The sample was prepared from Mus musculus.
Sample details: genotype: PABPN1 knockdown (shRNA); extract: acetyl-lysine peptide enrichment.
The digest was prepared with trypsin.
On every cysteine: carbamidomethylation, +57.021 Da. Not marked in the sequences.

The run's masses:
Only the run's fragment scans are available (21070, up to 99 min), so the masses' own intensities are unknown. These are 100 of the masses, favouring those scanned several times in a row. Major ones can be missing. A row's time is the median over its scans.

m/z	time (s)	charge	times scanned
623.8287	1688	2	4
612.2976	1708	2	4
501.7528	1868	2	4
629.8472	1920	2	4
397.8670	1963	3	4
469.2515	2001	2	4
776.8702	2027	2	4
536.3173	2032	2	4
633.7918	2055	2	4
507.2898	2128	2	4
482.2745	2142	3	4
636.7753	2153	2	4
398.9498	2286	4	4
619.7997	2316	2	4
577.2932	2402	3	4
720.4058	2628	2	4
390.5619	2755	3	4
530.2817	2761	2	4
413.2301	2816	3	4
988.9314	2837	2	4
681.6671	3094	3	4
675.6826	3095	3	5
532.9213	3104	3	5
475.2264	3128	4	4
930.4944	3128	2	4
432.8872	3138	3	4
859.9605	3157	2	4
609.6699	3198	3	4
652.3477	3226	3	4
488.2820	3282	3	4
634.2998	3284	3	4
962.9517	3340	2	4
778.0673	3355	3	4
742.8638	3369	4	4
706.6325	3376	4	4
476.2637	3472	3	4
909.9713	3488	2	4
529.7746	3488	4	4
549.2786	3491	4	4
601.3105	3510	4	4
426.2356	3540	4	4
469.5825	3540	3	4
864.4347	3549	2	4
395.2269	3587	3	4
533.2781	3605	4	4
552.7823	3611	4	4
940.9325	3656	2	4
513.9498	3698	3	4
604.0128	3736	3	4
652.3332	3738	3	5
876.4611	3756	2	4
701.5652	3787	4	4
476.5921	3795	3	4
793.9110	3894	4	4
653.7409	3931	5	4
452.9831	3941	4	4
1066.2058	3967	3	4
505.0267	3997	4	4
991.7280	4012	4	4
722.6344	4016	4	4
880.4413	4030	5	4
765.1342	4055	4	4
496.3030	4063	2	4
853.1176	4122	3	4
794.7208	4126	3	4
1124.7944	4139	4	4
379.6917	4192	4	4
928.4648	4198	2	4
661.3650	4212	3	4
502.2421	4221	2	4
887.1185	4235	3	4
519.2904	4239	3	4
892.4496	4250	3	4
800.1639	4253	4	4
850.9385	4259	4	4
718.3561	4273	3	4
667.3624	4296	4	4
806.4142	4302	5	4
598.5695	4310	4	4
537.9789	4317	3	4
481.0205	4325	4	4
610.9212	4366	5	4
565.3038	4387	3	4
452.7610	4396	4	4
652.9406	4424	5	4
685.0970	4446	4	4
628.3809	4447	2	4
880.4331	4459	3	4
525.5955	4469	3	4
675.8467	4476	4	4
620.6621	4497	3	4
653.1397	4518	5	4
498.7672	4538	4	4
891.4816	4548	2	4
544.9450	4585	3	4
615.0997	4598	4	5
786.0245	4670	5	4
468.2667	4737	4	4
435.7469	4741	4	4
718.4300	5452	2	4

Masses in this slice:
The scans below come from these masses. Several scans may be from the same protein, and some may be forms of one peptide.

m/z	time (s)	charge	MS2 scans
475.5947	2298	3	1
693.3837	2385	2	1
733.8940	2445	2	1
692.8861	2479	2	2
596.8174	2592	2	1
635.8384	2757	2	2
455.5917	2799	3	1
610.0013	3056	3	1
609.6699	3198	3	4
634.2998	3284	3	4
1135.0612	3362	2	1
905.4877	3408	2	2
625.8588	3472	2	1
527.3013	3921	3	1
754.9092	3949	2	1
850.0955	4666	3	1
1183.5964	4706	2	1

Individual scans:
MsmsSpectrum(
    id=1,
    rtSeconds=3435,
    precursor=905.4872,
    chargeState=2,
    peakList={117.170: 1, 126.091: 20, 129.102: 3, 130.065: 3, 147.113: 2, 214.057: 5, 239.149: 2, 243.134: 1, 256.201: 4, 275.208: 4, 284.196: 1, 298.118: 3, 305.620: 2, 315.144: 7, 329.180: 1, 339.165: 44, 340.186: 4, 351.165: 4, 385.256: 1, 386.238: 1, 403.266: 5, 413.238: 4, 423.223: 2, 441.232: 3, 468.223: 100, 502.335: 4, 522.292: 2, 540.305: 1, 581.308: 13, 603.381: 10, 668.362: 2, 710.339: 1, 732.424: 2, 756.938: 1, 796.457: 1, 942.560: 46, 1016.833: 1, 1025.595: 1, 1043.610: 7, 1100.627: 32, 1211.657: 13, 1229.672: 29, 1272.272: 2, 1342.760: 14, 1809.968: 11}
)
Peptide matches:
1) [Gln->pyro-Glu]-QWK[Acetyl]IEGTPLETVQKK	0.99
Ion assignments: 126.091 (Imm-K(ac)-NH3) | 129.102 (y1-H2O) | 147.113 (y1) | 243.134 (int IE) | 256.201 (int K[Acetyl]I-CO) | 275.208 (y2) | 284.196 (int K[Acetyl]I) | 298.118 (b2) | 329.180 (int TVQ) | 340.186 (int PLE) | 385.256 (y3-H2O) | 386.238 (y3-NH3) | 403.266 (y3) | 413.238 (int K[Acetyl]IE) | 441.232 (int TPLE) | 468.223 (b3) | 502.335 (y4) | 540.305 (int PLETV) | 581.308 (b4) | 603.381 (y5) | 668.362 (int PLETVQ) | 732.424 (y6) | 756.938 (y13++) | 942.560 (y8) | 1025.595 (y9-H2O) | 1043.610 (y9) | 1100.627 (y10) | 1211.657 (y11-H2O) | 1229.672 (y11) | 1342.760 (y12) | 1809.968 (parent)

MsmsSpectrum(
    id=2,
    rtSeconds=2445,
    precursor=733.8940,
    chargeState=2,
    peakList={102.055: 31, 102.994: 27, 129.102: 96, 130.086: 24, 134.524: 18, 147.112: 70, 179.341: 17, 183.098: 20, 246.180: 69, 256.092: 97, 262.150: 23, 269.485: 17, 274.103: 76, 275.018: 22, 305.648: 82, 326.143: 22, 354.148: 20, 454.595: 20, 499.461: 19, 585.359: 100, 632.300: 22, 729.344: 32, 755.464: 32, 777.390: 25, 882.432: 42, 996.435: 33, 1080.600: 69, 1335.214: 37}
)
Peptide matches:
1) DSALSTHK[Acetyl]PIEVK	0.99
Ion assignments: 102.055 (Imm-E) | 129.102 (y1-H2O) | 130.086 (y1-NH3) | 147.112 (y1) | 246.180 (y2) | 256.092 (b3-H2O) | 274.103 (b3) | 326.143 (int STH) | 585.359 (y5) | 755.464 (y6) | 882.432 (b8) | 1080.600 (y9)

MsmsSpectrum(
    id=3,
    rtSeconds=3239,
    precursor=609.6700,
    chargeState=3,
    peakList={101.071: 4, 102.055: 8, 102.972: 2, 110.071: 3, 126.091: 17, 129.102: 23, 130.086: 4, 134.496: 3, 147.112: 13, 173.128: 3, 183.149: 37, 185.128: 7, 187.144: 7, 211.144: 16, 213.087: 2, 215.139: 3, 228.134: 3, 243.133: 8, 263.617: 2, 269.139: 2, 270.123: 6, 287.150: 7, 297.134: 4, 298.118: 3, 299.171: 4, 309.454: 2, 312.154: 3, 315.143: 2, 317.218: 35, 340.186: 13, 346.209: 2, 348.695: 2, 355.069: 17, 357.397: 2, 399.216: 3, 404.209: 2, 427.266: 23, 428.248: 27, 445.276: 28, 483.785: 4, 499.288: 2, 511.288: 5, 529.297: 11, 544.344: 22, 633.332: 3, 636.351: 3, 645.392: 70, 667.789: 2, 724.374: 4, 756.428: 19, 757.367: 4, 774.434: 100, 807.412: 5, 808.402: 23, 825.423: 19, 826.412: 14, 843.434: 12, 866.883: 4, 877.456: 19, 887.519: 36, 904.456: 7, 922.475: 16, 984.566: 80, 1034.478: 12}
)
Peptide matches:
1) QWKIEGTPLETVQK[Acetyl]K	0.99
Ion assignments: 101.071 (a1) | 102.055 (Imm-E) | 126.091 (Imm-K(ac)-NH3) | 129.102 (y1-H2O) | 130.086 (y1-NH3) | 147.112 (y1) | 183.149 (int PL-CO) | 211.144 (int PL) | 215.139 (int IE-CO) | 228.134 (int VQ) | 243.133 (int IE) | 287.150 (a2) | 297.134 (b2-H2O) | 298.118 (b2-NH3) | 299.171 (int QK[Acetyl]) | 315.143 (b2) | 317.218 (y2) | 340.186 (int PLE) | 427.266 (y3-H2O) | 428.248 (y3-NH3) | 445.276 (y3) | 483.785 (y8-H2O++) | 499.288 (int TVQK[Acetyl]) | 544.344 (y4) | 633.332 (b11-H2O++) | 645.392 (y5) | 724.374 (b6-H2O) | 756.428 (y6-H2O) | 774.434 (y6) | 825.423 (b7-H2O) | 826.412 (b7-NH3) | 843.434 (b7) | 887.519 (y7) | 922.475 (b8-H2O) | 984.566 (y8)

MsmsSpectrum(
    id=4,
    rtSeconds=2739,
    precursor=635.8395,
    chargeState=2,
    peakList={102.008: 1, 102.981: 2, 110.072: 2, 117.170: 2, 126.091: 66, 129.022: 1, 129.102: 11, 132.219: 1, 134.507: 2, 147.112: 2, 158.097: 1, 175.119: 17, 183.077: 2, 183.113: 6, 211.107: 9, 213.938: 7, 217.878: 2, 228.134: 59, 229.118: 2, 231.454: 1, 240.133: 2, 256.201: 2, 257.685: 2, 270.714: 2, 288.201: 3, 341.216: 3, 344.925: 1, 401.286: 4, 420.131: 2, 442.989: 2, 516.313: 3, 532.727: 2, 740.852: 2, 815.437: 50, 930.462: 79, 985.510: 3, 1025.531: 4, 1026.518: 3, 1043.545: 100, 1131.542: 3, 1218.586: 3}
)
Peptide matches:
1) GK[Acetyl]LDGNQDLIR	0.99
Ion assignments: 126.091 (Imm-K(ac)-NH3) | 175.119 (y1) | 211.107 (b2-NH3) | 228.134 (b2) | 229.118 (int LD) | 288.201 (y2) | 341.216 (b3) | 401.286 (y3) | 516.313 (y4) | 815.437 (y7) | 930.462 (y8) | 1025.531 (y9-H2O) | 1026.518 (y9-NH3) | 1043.545 (y9)

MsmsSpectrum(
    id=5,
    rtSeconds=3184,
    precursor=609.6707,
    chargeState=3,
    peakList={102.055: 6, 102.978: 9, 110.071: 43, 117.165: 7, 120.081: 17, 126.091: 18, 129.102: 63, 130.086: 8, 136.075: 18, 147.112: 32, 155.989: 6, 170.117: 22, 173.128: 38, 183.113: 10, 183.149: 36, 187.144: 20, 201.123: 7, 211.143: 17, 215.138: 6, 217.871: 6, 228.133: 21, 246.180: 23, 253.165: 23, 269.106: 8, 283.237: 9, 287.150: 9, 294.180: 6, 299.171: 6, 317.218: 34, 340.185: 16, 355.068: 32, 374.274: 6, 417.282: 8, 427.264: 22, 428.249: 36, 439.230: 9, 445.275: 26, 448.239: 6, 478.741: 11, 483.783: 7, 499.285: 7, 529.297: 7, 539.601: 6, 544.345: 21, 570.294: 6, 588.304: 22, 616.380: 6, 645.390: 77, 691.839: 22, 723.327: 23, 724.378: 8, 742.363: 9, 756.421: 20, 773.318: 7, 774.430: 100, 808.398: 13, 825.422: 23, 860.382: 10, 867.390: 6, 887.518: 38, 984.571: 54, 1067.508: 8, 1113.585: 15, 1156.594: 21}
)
The same precursor as scan 3. The peaks in common include that scan's y1, y2, y3, y4, y5, y6, y7 and y8.
Peptide matches:
1) QWKIEGTPLETVQK[Acetyl]K	0.99
Ion assignments: 102.055 (Imm-E) | 126.091 (Imm-K(ac)-NH3) | 129.102 (y1-H2O) | 130.086 (y1-NH3) | 147.112 (y1) | 287.150 (a2) | 317.218 (y2) | 340.185 (int PLE) | 427.264 (y3-H2O) | 428.249 (y3-NH3) | 445.275 (y3) | 483.783 (y8-H2O++) | 499.285 (int TVQK[Acetyl]) | 544.345 (y4) | 645.390 (y5) | 724.378 (b6-H2O) | 756.421 (y6-H2O) | 774.430 (y6) | 825.422 (b7-H2O) | 887.518 (y7) | 984.571 (y8)

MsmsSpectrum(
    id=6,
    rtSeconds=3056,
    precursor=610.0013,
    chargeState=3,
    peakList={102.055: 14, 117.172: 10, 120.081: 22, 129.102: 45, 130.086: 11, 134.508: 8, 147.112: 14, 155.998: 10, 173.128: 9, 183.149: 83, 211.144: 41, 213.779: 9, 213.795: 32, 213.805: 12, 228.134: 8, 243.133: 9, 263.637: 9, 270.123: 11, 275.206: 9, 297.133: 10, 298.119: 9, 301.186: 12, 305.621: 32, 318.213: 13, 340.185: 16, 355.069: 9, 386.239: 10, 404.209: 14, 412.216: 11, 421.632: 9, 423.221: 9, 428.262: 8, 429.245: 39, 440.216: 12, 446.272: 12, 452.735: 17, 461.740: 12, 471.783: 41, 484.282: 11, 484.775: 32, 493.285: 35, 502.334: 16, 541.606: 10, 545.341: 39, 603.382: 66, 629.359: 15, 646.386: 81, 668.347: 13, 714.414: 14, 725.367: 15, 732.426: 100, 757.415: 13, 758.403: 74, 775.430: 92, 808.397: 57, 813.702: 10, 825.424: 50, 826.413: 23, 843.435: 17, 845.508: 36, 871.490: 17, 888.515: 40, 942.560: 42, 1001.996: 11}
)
Compared with scan 5, this peptide measures about 0.99 Da heavier. Recurring here: that scan's y1. Moved by the same mass: that scan's y2 to 318.213, y3 to 446.272, y4 to 545.341, y5 to 646.386, y6 to 775.430.
Peptide matches:
1) QWKIEGTPLETVQK[Carbamyl]K	0.90
Ion assignments: 102.055 (Imm-E) | 129.102 (y1-H2O) | 130.086 (y1-NH3) | 147.112 (y1) | 183.149 (int PL-CO) | 211.144 (int PL) | 228.134 (int VQ) | 243.133 (int IE) | 297.133 (b2-H2O) | 298.119 (b2-NH3) | 301.186 (y2-NH3) | 318.213 (y2) | 340.185 (int PLE) | 428.262 (y3-H2O) | 429.245 (y3-NH3) | 446.272 (y3) | 461.740 (b8-H2O++) | 484.282 (y8-H2O++) | 484.775 (y8-NH3++) | 493.285 (y8++) | 545.341 (y4) | 629.359 (y5-NH3) | 646.386 (y5) | 725.367 (b6-NH3) | 757.415 (y6-H2O) | 758.403 (y6-NH3) | 775.430 (y6) | 825.424 (b7-H2O) | 826.413 (b7-NH3) | 843.435 (b7) | 871.490 (y7-NH3) | 888.515 (y7)

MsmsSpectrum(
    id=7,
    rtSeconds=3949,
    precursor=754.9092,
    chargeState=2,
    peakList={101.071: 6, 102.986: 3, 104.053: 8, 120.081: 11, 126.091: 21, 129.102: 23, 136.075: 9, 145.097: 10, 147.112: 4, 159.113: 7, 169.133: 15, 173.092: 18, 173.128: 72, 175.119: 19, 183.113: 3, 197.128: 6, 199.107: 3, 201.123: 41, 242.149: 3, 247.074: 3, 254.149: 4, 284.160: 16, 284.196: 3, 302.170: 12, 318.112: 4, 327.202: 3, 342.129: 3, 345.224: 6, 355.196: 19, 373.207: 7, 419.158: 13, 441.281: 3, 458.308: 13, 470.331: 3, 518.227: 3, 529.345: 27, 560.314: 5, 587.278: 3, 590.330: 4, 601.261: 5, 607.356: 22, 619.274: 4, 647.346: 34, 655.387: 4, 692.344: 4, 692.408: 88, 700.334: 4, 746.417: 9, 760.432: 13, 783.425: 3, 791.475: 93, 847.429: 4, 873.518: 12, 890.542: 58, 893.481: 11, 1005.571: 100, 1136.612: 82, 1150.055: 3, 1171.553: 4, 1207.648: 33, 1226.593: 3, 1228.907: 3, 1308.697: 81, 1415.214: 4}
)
Peptide matches:
1) TVTAMDVVYALK[Acetyl]R	0.99
Ion assignments: 104.053 (Imm-M) | 126.091 (Imm-K(ac)-NH3) | 136.075 (Imm-Y) | 145.097 (int TA-CO) | 173.092 (int TA) | 173.128 (a2) | 175.119 (y1) | 183.113 (b2-H2O) | 201.123 (b2) | 247.074 (int MD) | 284.160 (b3-H2O) | 284.196 (int LK[Acetyl]) | 302.170 (b3) | 318.112 (int AMD) | 345.224 (y2) | 355.196 (b4-H2O) | 373.207 (b4) | 419.158 (int TAMD) | 441.281 (y3-NH3) | 458.308 (y3) | 529.345 (y4) | 601.261 (b6-H2O) | 619.274 (b6) | 692.408 (y5) | 700.334 (b7-H2O) | 791.475 (y6) | 873.518 (y7-NH3) | 890.542 (y7) | 1005.571 (y8) | 1136.612 (y9) | 1207.648 (y10) | 1308.697 (y11)

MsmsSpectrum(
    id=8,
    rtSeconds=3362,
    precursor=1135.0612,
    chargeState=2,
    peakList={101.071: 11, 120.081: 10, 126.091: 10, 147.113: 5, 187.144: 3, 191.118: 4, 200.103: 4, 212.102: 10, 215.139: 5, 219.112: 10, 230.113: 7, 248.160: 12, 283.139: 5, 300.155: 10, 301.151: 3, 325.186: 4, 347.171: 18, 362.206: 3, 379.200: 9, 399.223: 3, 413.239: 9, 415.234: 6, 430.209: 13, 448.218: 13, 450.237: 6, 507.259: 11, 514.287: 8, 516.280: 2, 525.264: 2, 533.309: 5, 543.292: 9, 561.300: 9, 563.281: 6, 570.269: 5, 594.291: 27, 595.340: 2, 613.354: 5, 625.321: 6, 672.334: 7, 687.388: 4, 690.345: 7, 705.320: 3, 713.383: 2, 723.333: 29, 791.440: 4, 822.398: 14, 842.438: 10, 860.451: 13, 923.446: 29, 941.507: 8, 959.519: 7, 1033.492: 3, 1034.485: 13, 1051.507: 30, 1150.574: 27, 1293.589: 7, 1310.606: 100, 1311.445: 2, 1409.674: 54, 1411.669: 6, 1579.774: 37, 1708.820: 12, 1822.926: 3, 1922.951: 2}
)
Peptide matches:
1) FAQTLEK[Acetyl]VCVQTVESGAMTK	0.99
Ion assignments: 101.071 (Imm-Q) | 120.081 (Imm-F) | 126.091 (Imm-K(ac)-NH3) | 147.113 (y1) | 187.144 (int TL-CO) | 191.118 (a2) | 200.103 (int AQ) | 212.102 (int QT-H2O) | 215.139 (int TL) | 219.112 (b2) | 230.113 (int QT) | 248.160 (y2) | 283.139 (int AQT-H2O) | 300.155 (int EK[Acetyl]) | 301.151 (int AQT) | 347.171 (b3) | 379.200 (y3) | 399.223 (int EK[Acetyl]V) | 413.239 (int LEK[Acetyl]) | 430.209 (b4-H2O) | 448.218 (b4) | 450.237 (y4) | 507.259 (y5) | 514.287 (int TLEK[Acetyl]) | 533.309 (a5) | 543.292 (b5-H2O) | 561.300 (b5) | 594.291 (y6) | 672.334 (b6-H2O) | 690.345 (b6) | 705.320 (y7-H2O) | 723.333 (y7) | 822.398 (y8) | 842.438 (b7-H2O) | 860.451 (b7) | 923.446 (y9) | 941.507 (b8-H2O) | 959.519 (b8) | 1033.492 (y10-H2O) | 1034.485 (y10-NH3) | 1051.507 (y10) | 1150.574 (y11) | 1293.589 (y12-NH3) | 1310.606 (y12) | 1409.674 (y13) | 1579.774 (y14) | 1708.820 (y15) | 1922.951 (y17)

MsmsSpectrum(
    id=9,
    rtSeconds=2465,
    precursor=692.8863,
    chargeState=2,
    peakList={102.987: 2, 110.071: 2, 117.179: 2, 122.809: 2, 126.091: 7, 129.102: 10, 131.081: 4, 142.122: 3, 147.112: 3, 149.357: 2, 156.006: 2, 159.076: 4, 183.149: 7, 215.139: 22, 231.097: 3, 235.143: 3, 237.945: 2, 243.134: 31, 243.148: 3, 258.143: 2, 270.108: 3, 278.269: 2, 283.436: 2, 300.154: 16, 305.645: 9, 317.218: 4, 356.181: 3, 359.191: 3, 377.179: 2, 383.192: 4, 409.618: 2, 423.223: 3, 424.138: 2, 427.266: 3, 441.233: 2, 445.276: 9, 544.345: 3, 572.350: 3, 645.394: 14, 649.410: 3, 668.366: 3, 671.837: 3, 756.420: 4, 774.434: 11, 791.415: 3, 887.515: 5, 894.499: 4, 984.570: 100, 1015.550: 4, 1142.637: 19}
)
Against scan 3, the neutral mass is about 442.23 Da lighter. The peaks in common include that scan's y1, y2, y3, y4, y5, y6, y7 and y8.
Peptide matches:
1) IEGTPLETVQK[Acetyl]K	0.99
Ion assignments: 126.091 (Imm-K(ac)-NH3) | 129.102 (y1-H2O) | 131.081 (int GT-CO) | 147.112 (y1) | 159.076 (int GT) | 215.139 (a2) | 231.097 (int ET) | 243.134 (b2) | 300.154 (b3) | 317.218 (y2) | 383.192 (b4-H2O) | 427.266 (y3-H2O) | 441.233 (int TPLE) | 445.276 (y3) | 544.345 (y4) | 645.394 (y5) | 756.420 (y6-H2O) | 774.434 (y6) | 887.515 (y7) | 984.570 (y8) | 1142.637 (y10)

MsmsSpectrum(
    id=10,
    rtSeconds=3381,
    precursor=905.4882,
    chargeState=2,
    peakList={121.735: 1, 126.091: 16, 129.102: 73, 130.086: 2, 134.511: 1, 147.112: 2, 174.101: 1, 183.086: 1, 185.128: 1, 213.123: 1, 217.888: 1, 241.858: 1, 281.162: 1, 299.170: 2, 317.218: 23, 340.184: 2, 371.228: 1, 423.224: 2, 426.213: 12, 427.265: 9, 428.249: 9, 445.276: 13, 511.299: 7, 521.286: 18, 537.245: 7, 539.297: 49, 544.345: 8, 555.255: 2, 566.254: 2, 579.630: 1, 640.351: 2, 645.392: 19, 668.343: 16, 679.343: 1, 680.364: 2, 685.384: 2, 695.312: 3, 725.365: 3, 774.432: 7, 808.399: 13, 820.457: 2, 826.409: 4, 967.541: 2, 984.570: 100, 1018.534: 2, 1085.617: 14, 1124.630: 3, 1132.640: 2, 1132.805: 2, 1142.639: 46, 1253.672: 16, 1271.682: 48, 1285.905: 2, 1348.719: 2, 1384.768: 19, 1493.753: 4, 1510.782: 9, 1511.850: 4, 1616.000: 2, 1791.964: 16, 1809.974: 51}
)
Compared with scan 3, this peptide measures about 17.03 Da lighter. The peaks in common include scan 3's y1, y2, y3, y4, y5, y6 and y8. Moved by the same mass: that scan's b7 to 826.409.
Peptide matches:
1) [Gln->pyro-Glu]-QWKIEGTPLETVQK[Acetyl]K	0.99
Ion assignments: 126.091 (Imm-K(ac)-NH3) | 129.102 (y1-H2O) | 130.086 (y1-NH3) | 147.112 (y1) | 299.170 (int QK[Acetyl]) | 317.218 (y2) | 340.184 (int PLE) | 371.228 (int KIE) | 426.213 (b3) | 427.265 (y3-H2O) | 428.249 (y3-NH3) | 445.276 (y3) | 511.299 (a4) | 521.286 (b4-H2O) | 539.297 (b4) | 544.345 (y4) | 645.392 (y5) | 668.343 (b5) | 725.365 (b6) | 774.432 (y6) | 808.399 (b7-H2O) | 826.409 (b7) | 967.541 (y8-NH3) | 984.570 (y8) | 1018.534 (b9-H2O) | 1085.617 (y9) | 1124.630 (y10-H2O) | 1142.639 (y10) | 1253.672 (y11-H2O) | 1271.682 (y11) | 1384.768 (y12) | 1493.753 (b13) | 1809.974 (parent)

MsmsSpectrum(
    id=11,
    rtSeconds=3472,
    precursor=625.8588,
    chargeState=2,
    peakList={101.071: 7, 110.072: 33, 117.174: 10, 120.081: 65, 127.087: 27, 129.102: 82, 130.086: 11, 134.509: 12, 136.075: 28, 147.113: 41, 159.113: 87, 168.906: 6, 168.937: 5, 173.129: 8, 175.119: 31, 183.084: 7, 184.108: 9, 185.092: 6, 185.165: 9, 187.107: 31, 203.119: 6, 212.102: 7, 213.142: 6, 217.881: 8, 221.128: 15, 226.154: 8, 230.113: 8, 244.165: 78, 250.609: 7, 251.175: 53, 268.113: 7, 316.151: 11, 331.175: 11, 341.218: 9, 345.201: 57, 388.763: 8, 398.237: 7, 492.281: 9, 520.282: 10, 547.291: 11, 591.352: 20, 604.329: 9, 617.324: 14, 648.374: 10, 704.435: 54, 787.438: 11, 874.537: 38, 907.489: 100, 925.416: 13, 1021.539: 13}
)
Peptide matches:
1) AGTFK[Acetyl]LVFTPK	0.99
Ion assignments: 101.071 (a2) | 120.081 (Imm-F) | 129.102 (y1-H2O) | 130.086 (y1-NH3) | 147.113 (y1) | 212.102 (b3-H2O) | 226.154 (y2-H2O) | 230.113 (b3) | 244.165 (y2) | 492.281 (y4) | 547.291 (b5) | 591.352 (y5) | 704.435 (y6) | 874.537 (y7)

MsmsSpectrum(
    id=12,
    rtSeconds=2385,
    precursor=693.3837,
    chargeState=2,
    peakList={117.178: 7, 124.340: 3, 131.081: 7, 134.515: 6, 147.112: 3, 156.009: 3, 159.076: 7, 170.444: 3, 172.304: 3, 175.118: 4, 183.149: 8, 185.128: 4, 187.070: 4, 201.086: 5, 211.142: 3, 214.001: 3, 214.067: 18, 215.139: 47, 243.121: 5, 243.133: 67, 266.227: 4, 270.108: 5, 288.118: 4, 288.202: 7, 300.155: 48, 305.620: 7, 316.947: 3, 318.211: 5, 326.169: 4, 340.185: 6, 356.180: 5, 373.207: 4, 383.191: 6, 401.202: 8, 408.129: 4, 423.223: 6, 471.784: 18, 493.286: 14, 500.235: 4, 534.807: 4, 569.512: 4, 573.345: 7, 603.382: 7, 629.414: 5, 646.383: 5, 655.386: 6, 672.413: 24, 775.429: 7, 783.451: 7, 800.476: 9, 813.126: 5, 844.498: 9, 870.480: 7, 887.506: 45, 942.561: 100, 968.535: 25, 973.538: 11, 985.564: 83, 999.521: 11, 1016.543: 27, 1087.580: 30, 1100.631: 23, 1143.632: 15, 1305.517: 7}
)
Compared with scan 6, the neutral mass is about 442.23 Da lighter. Shared peaks include that scan's y1, y2, y5, y6 and y8++. Moved by the same mass: that scan's b7 to 401.202 (b4 here).
Peptide matches:
1) IEGTPLETVQK[Carbamyl]K	0.80
2) IEGTPLETVQKK[Carbamyl]	0.10
These differ only in where the modification sits.
Ion assignments, assuming the first: 147.112 (y1) | 215.139 (a2) | 243.133 (b2) | 270.108 (int EGT-H2O) | 288.118 (int EGT) | 300.155 (b3) | 318.211 (y2) | 340.185 (int PLE) | 373.207 (a4) | 383.191 (b4-H2O) | 401.202 (b4) | 493.286 (y8++) | 534.807 (y9-H2O++) | 646.383 (y5) | 775.429 (y6) | 968.535 (y8-NH3) | 985.564 (y8) | 1143.632 (y10)

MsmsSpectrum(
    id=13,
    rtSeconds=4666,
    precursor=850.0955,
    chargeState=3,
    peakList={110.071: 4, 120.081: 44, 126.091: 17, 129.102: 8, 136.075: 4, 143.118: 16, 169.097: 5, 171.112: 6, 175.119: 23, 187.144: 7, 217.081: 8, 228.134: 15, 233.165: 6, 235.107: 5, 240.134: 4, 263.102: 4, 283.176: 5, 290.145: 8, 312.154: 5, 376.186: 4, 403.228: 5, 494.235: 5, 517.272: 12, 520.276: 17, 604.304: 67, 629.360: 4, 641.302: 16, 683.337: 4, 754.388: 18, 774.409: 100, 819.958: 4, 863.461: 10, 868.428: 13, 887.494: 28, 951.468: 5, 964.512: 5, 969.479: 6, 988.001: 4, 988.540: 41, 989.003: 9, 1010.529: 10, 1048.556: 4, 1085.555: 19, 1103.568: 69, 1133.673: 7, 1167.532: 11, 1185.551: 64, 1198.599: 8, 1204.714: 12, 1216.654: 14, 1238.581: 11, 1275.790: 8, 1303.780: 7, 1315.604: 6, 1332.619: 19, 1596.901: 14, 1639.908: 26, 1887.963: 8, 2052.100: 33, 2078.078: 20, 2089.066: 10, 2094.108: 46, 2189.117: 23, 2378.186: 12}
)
Peptide matches:
1) LNEHFLNTTDFLDTIK[Acetyl]SNLDR	0.99
Ion assignments: 110.071 (Imm-H) | 120.081 (Imm-F) | 126.091 (Imm-K(ac)-NH3) | 143.118 (Imm-K(ac)) | 175.119 (y1) | 217.081 (int TD) | 228.134 (b2) | 235.107 (int DF-CO) | 263.102 (int DF) | 290.145 (y2) | 376.186 (int DFL) | 403.228 (y3) | 494.235 (b4) | 517.272 (y4) | 604.304 (y5) | 641.302 (b5) | 754.388 (b6) | 774.409 (y6) | 868.428 (b7) | 887.494 (y7) | 951.468 (b8-H2O) | 969.479 (b8) | 988.540 (y8) | 1085.555 (y9-H2O) | 1103.568 (y9) | 1167.532 (b10-H2O) | 1185.551 (b10) | 1216.654 (y10) | 1315.604 (b11-NH3) | 1332.619 (b11)

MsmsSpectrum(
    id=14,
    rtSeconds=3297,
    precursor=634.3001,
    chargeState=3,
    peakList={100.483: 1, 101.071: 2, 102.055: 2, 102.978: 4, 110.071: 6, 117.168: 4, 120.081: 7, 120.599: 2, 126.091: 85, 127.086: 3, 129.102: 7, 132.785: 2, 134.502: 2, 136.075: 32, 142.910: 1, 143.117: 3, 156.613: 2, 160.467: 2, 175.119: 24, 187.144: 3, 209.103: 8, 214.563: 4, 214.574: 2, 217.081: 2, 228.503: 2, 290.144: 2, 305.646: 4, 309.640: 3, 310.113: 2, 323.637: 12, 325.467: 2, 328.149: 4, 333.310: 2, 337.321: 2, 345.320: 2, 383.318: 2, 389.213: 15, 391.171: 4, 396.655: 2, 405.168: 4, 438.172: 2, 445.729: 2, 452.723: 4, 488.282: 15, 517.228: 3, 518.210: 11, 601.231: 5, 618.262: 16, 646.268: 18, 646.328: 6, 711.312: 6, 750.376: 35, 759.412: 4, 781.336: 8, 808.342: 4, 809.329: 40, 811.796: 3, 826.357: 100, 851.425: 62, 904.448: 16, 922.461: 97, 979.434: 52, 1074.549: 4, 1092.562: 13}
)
Peptide matches:
1) HAHGDQYK[Acetyl]ATDFVVDR	0.99
Ion assignments: 101.071 (Imm-Q) | 110.071 (Imm-H) | 120.081 (Imm-F) | 126.091 (Imm-K(ac)-NH3) | 136.075 (Imm-Y) | 143.117 (Imm-K(ac)) | 175.119 (y1) | 209.103 (b2) | 217.081 (int TD) | 290.144 (y2) | 310.113 (int HGD) | 323.637 (b6++) | 328.149 (b3-H2O) | 389.213 (y3) | 396.655 (b7-NH3++) | 405.168 (b7++) | 438.172 (int HGDQ) | 488.282 (y4) | 517.228 (b9-NH3++) | 518.210 (b5) | 646.268 (b6) | 750.376 (y6) | 781.336 (a7) | 809.329 (b7) | 851.425 (y7) | 904.448 (y8-H2O) | 922.461 (y8) | 979.434 (b8) | 1074.549 (y9-H2O) | 1092.562 (y9)

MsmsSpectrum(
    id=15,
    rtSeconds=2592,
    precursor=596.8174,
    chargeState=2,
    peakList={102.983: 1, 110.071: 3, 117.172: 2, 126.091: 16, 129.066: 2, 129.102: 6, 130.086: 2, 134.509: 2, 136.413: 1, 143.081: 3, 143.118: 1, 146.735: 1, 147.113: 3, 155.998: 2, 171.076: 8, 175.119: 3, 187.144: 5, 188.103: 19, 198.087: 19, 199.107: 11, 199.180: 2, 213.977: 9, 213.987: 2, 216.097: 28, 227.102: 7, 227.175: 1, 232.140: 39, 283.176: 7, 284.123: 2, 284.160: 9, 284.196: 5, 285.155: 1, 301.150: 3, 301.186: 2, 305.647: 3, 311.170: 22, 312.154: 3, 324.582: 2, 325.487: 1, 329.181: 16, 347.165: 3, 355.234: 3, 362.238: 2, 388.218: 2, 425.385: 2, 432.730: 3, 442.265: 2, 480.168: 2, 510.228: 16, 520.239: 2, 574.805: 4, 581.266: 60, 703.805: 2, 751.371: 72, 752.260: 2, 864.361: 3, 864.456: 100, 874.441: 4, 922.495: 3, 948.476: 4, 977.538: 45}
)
Peptide matches:
1) NTILK[Acetyl]AYDGR	0.99
Ion assignments: 126.091 (Imm-K(ac)-NH3) | 143.118 (Imm-K(ac)) | 175.119 (y1) | 188.103 (a2) | 198.087 (b2-H2O) | 199.180 (int IL-CO) | 216.097 (b2) | 227.175 (int IL) | 232.140 (y2) | 284.196 (int LK[Acetyl]) | 301.186 (a3) | 311.170 (b3-H2O) | 312.154 (b3-NH3) | 329.181 (b3) | 347.165 (y3) | 355.234 (int LK[Acetyl]A) | 432.730 (y7++) | 442.265 (b4) | 510.228 (y4) | 520.239 (int K[Acetyl]AYD) | 581.266 (y5) | 751.371 (y6) | 864.456 (y7) | 977.538 (y8)

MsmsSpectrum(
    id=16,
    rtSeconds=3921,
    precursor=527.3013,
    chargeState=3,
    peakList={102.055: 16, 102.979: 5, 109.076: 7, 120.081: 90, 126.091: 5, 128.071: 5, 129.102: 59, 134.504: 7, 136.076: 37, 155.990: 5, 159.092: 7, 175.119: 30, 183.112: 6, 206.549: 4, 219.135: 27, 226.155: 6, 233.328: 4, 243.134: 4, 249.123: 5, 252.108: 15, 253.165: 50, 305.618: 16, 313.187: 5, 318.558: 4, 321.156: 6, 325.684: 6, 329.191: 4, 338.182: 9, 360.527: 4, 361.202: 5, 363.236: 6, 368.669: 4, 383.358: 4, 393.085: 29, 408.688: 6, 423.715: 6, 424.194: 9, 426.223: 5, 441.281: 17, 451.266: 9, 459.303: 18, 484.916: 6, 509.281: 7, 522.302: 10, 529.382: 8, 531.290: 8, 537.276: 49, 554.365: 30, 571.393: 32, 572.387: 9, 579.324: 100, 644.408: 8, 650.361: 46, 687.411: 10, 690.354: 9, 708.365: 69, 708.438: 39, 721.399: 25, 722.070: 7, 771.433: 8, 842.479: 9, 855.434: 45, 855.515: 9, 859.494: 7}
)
Peptide matches:
1) HNTALLAATDLLK[Carbamyl]R	0.90
Ion assignments: 175.119 (y1) | 252.108 (b2) | 325.684 (b6++) | 329.191 (y2-NH3) | 361.202 (b7++) | 424.194 (b4) | 459.303 (y3) | 509.281 (a5) | 537.276 (b5) | 572.387 (y4) | 650.361 (b6) | 687.411 (y5) | 721.399 (b7) | 771.433 (y6-NH3) | 859.494 (y7)

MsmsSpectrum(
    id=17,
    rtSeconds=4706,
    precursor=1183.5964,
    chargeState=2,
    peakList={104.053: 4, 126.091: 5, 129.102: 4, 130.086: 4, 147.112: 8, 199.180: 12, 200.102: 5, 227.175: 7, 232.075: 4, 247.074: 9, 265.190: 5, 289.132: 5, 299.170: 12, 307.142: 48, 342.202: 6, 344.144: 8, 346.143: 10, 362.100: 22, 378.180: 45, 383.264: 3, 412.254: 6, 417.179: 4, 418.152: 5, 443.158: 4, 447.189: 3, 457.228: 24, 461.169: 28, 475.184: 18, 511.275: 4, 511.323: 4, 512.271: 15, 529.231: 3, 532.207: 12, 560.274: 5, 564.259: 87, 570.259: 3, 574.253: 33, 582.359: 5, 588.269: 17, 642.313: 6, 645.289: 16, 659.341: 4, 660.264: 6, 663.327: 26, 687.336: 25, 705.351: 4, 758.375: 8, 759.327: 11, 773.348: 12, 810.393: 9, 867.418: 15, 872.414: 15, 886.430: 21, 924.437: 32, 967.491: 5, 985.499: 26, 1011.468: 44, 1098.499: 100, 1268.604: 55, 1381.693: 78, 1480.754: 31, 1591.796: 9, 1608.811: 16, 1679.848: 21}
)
Peptide matches:
1) LIDDMVAQVLK[Acetyl]SSGGFVWACK	0.99
Ion assignments: 104.053 (Imm-M) | 126.091 (Imm-K(ac)-NH3) | 129.102 (y1-H2O) | 130.086 (y1-NH3) | 147.112 (y1) | 199.180 (a2) | 200.102 (int AQ) | 227.175 (b2) | 232.075 (int AC) | 247.074 (int DM) | 289.132 (y2-H2O) | 299.170 (int VAQ) | 307.142 (y2) | 342.202 (b3) | 344.144 (int IDD) | 346.143 (int DMV) | 362.100 (int DDM) | 378.180 (y3) | 383.264 (int VLK[Acetyl]) | 412.254 (int AQVL) | 417.179 (int DMVA) | 418.152 (int WAC) | 457.228 (b4) | 461.169 (int DDMV) | 475.184 (int IDDM) | 511.323 (int QVLK[Acetyl]) | 560.274 (a5) | 564.259 (y4) | 570.259 (b5-H2O) | 588.269 (b5) | 659.341 (a6) | 663.327 (y5) | 687.336 (b6) | 758.375 (b7) | 810.393 (y6) | 867.418 (y7) | 886.430 (b8) | 924.437 (y8) | 967.491 (b9-H2O) | 985.499 (b9) | 1011.468 (y9) | 1098.499 (y10) | 1268.604 (y11) | 1381.693 (y12) | 1480.754 (y13) | 1591.796 (y14-NH3) | 1608.811 (y14) | 1679.848 (y15)

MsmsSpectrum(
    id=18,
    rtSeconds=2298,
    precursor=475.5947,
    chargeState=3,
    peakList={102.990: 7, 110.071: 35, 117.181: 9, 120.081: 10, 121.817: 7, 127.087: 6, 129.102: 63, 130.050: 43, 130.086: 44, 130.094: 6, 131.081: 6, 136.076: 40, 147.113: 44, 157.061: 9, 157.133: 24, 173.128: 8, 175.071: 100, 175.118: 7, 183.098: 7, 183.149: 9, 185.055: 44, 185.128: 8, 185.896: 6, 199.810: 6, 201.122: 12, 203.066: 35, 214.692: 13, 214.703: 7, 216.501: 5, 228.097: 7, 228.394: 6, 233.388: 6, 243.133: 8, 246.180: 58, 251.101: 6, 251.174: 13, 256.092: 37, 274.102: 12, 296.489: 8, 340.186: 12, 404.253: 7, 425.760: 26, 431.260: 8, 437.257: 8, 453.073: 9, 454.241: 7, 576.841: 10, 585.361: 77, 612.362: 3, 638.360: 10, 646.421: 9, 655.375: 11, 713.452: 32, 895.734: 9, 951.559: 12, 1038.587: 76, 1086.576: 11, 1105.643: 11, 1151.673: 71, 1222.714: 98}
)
Compared with scan 2, this peptide measures about 42.01 Da lighter. Shared peaks include scan 2's b3, y1, y2 and y5. Shifted by that mass: that scan's y6 to 713.452, y9 to 1038.587.
Peptide matches:
1) DSALSTHKPIEVK	0.99
Ion assignments: 110.071 (Imm-H) | 129.102 (y1-H2O) | 130.086 (y1-NH3) | 147.113 (y1) | 157.133 (int AL-CO) | 173.128 (int LS-CO) | 175.071 (a2) | 185.055 (b2-H2O) | 185.128 (int AL) | 201.122 (int LS) | 203.066 (b2) | 243.133 (int IE) | 246.180 (y2) | 256.092 (b3-H2O) | 274.102 (b3) | 340.186 (int PIE) | 425.760 (y7++) | 454.241 (int STHK) | 585.361 (y5) | 655.375 (y12++) | 713.452 (y6) | 951.559 (y8) | 1038.587 (y9) | 1151.673 (y10) | 1222.714 (y11)

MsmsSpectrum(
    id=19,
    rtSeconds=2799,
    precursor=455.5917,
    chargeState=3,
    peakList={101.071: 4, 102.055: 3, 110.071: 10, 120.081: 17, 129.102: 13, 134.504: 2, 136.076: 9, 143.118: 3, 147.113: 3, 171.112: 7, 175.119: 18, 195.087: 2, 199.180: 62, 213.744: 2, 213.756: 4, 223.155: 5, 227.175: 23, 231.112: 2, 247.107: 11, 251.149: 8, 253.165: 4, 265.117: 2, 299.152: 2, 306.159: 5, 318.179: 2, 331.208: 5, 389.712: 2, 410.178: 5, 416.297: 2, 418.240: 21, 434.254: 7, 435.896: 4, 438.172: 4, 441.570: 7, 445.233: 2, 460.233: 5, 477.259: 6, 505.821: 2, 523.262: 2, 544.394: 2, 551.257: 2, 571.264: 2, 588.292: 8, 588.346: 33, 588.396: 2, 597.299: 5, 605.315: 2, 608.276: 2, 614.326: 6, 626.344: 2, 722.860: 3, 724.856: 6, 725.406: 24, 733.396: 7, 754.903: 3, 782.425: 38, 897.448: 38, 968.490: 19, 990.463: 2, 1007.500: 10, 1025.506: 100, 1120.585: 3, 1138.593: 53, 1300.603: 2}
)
Peptide matches:
1) LLIGADGHK[Acetyl]SGVR	0.99
Ion assignments: 110.071 (Imm-H) | 143.118 (Imm-K(ac)) | 171.112 (int IG) | 175.119 (y1) | 195.087 (int GH) | 199.180 (a2) | 227.175 (b2) | 331.208 (y3) | 418.240 (y4) | 588.346 (y5) | 626.344 (y12++) | 725.406 (y6) | 782.425 (y7) | 897.448 (y8) | 968.490 (y9) | 1007.500 (y10-H2O) | 1025.506 (y10) | 1120.585 (y11-H2O) | 1138.593 (y11)

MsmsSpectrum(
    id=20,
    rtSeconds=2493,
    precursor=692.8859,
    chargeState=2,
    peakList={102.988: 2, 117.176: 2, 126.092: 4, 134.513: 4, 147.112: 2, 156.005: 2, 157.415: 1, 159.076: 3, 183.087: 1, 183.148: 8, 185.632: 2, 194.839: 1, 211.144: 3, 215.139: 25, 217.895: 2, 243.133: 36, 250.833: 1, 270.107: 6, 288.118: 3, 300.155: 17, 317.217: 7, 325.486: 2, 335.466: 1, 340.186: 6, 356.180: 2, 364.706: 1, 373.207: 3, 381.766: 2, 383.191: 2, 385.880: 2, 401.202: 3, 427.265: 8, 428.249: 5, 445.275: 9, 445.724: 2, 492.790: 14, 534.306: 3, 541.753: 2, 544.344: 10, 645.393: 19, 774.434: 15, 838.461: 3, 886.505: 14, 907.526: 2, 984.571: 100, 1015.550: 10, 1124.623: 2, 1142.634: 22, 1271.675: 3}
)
The same precursor as scan 9 and at about the same time. Shared peaks include scan 9's y1, y2, y3, y4, y5, y6, y8 and y10.
Peptide matches:
1) IEGTPLETVQK[Acetyl]K	0.99
Ion assignments: 126.092 (Imm-K(ac)-NH3) | 147.112 (y1) | 159.076 (int GT) | 183.148 (int PL-CO) | 211.144 (int PL) | 215.139 (a2) | 243.133 (b2) | 270.107 (int EGT-H2O) | 288.118 (int EGT) | 300.155 (b3) | 317.217 (y2) | 340.186 (int PLE) | 373.207 (a4) | 383.191 (b4-H2O) | 401.202 (b4) | 427.265 (y3-H2O) | 428.249 (y3-NH3) | 445.275 (y3) | 492.790 (y8++) | 534.306 (y9-H2O++) | 544.344 (y4) | 645.393 (y5) | 774.434 (y6) | 984.571 (y8) | 1124.623 (y10-H2O) | 1142.634 (y10) | 1271.675 (y11)

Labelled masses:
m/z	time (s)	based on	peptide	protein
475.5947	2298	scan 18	DSALSTHKPIEVK	Ldb3 (or a close relative)
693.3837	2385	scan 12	IEGTPLETVQK[Carbamyl]K (site uncertain)	Ndufb3
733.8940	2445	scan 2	DSALSTHK[Acetyl]PIEVK	Ldb3 (or a close relative)
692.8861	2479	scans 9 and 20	IEGTPLETVQK[Acetyl]K	Ndufb3
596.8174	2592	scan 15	NTILK[Acetyl]AYDGR	Idh2
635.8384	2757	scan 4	GK[Acetyl]LDGNQDLIR	Idh2
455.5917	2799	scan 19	LLIGADGHK[Acetyl]SGVR	Coq6
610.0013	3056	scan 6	QWKIEGTPLETVQK[Carbamyl]K	Ndufb3
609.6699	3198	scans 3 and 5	QWKIEGTPLETVQK[Acetyl]K	Ndufb3
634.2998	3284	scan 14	HAHGDQYK[Acetyl]ATDFVVDR	Idh2
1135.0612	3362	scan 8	FAQTLEK[Acetyl]VCVQTVESGAMTK	Idh2
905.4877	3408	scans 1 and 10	[Gln->pyro-Glu]-QWK[Acetyl]IEGTPLETVQKK	Ndufb3
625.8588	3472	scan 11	AGTFK[Acetyl]LVFTPK	Idh2
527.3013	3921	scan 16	HNTALLAATDLLK[Carbamyl]R	Coq6
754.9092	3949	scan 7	TVTAMDVVYALK[Acetyl]R	H4c1
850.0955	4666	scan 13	LNEHFLNTTDFLDTIK[Acetyl]SNLDR	Idh2
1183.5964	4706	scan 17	LIDDMVAQVLK[Acetyl]SSGGFVWACK	Idh2

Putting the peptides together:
- Scans 1, 3, 5, 6, 9, 10, 12 and 20: 2 peptides of NADH dehydrogenase [ubiquinone] 1 beta subcomplex subunit 3 (Ndufb3, Q9CQZ6). These scans cover residues 27-41 of its 104 residues.
- Scans 4, 8, 11, 13, 14, 15 and 17: 7 peptides of Isocitrate dehydrogenase [NADP], mitochondrial (Idh2, P54071). These scans cover residues 173-199, 252-261, 289-309, 383-413 and 427-447 of its 452 residues.
- Scans 16 and 19: 2 peptides of Ubiquinone biosynthesis monooxygenase COQ6, mitochondrial (Coq6, Q8R1S0). These scans cover residues 211-223 and 427-440 of its 476 residues.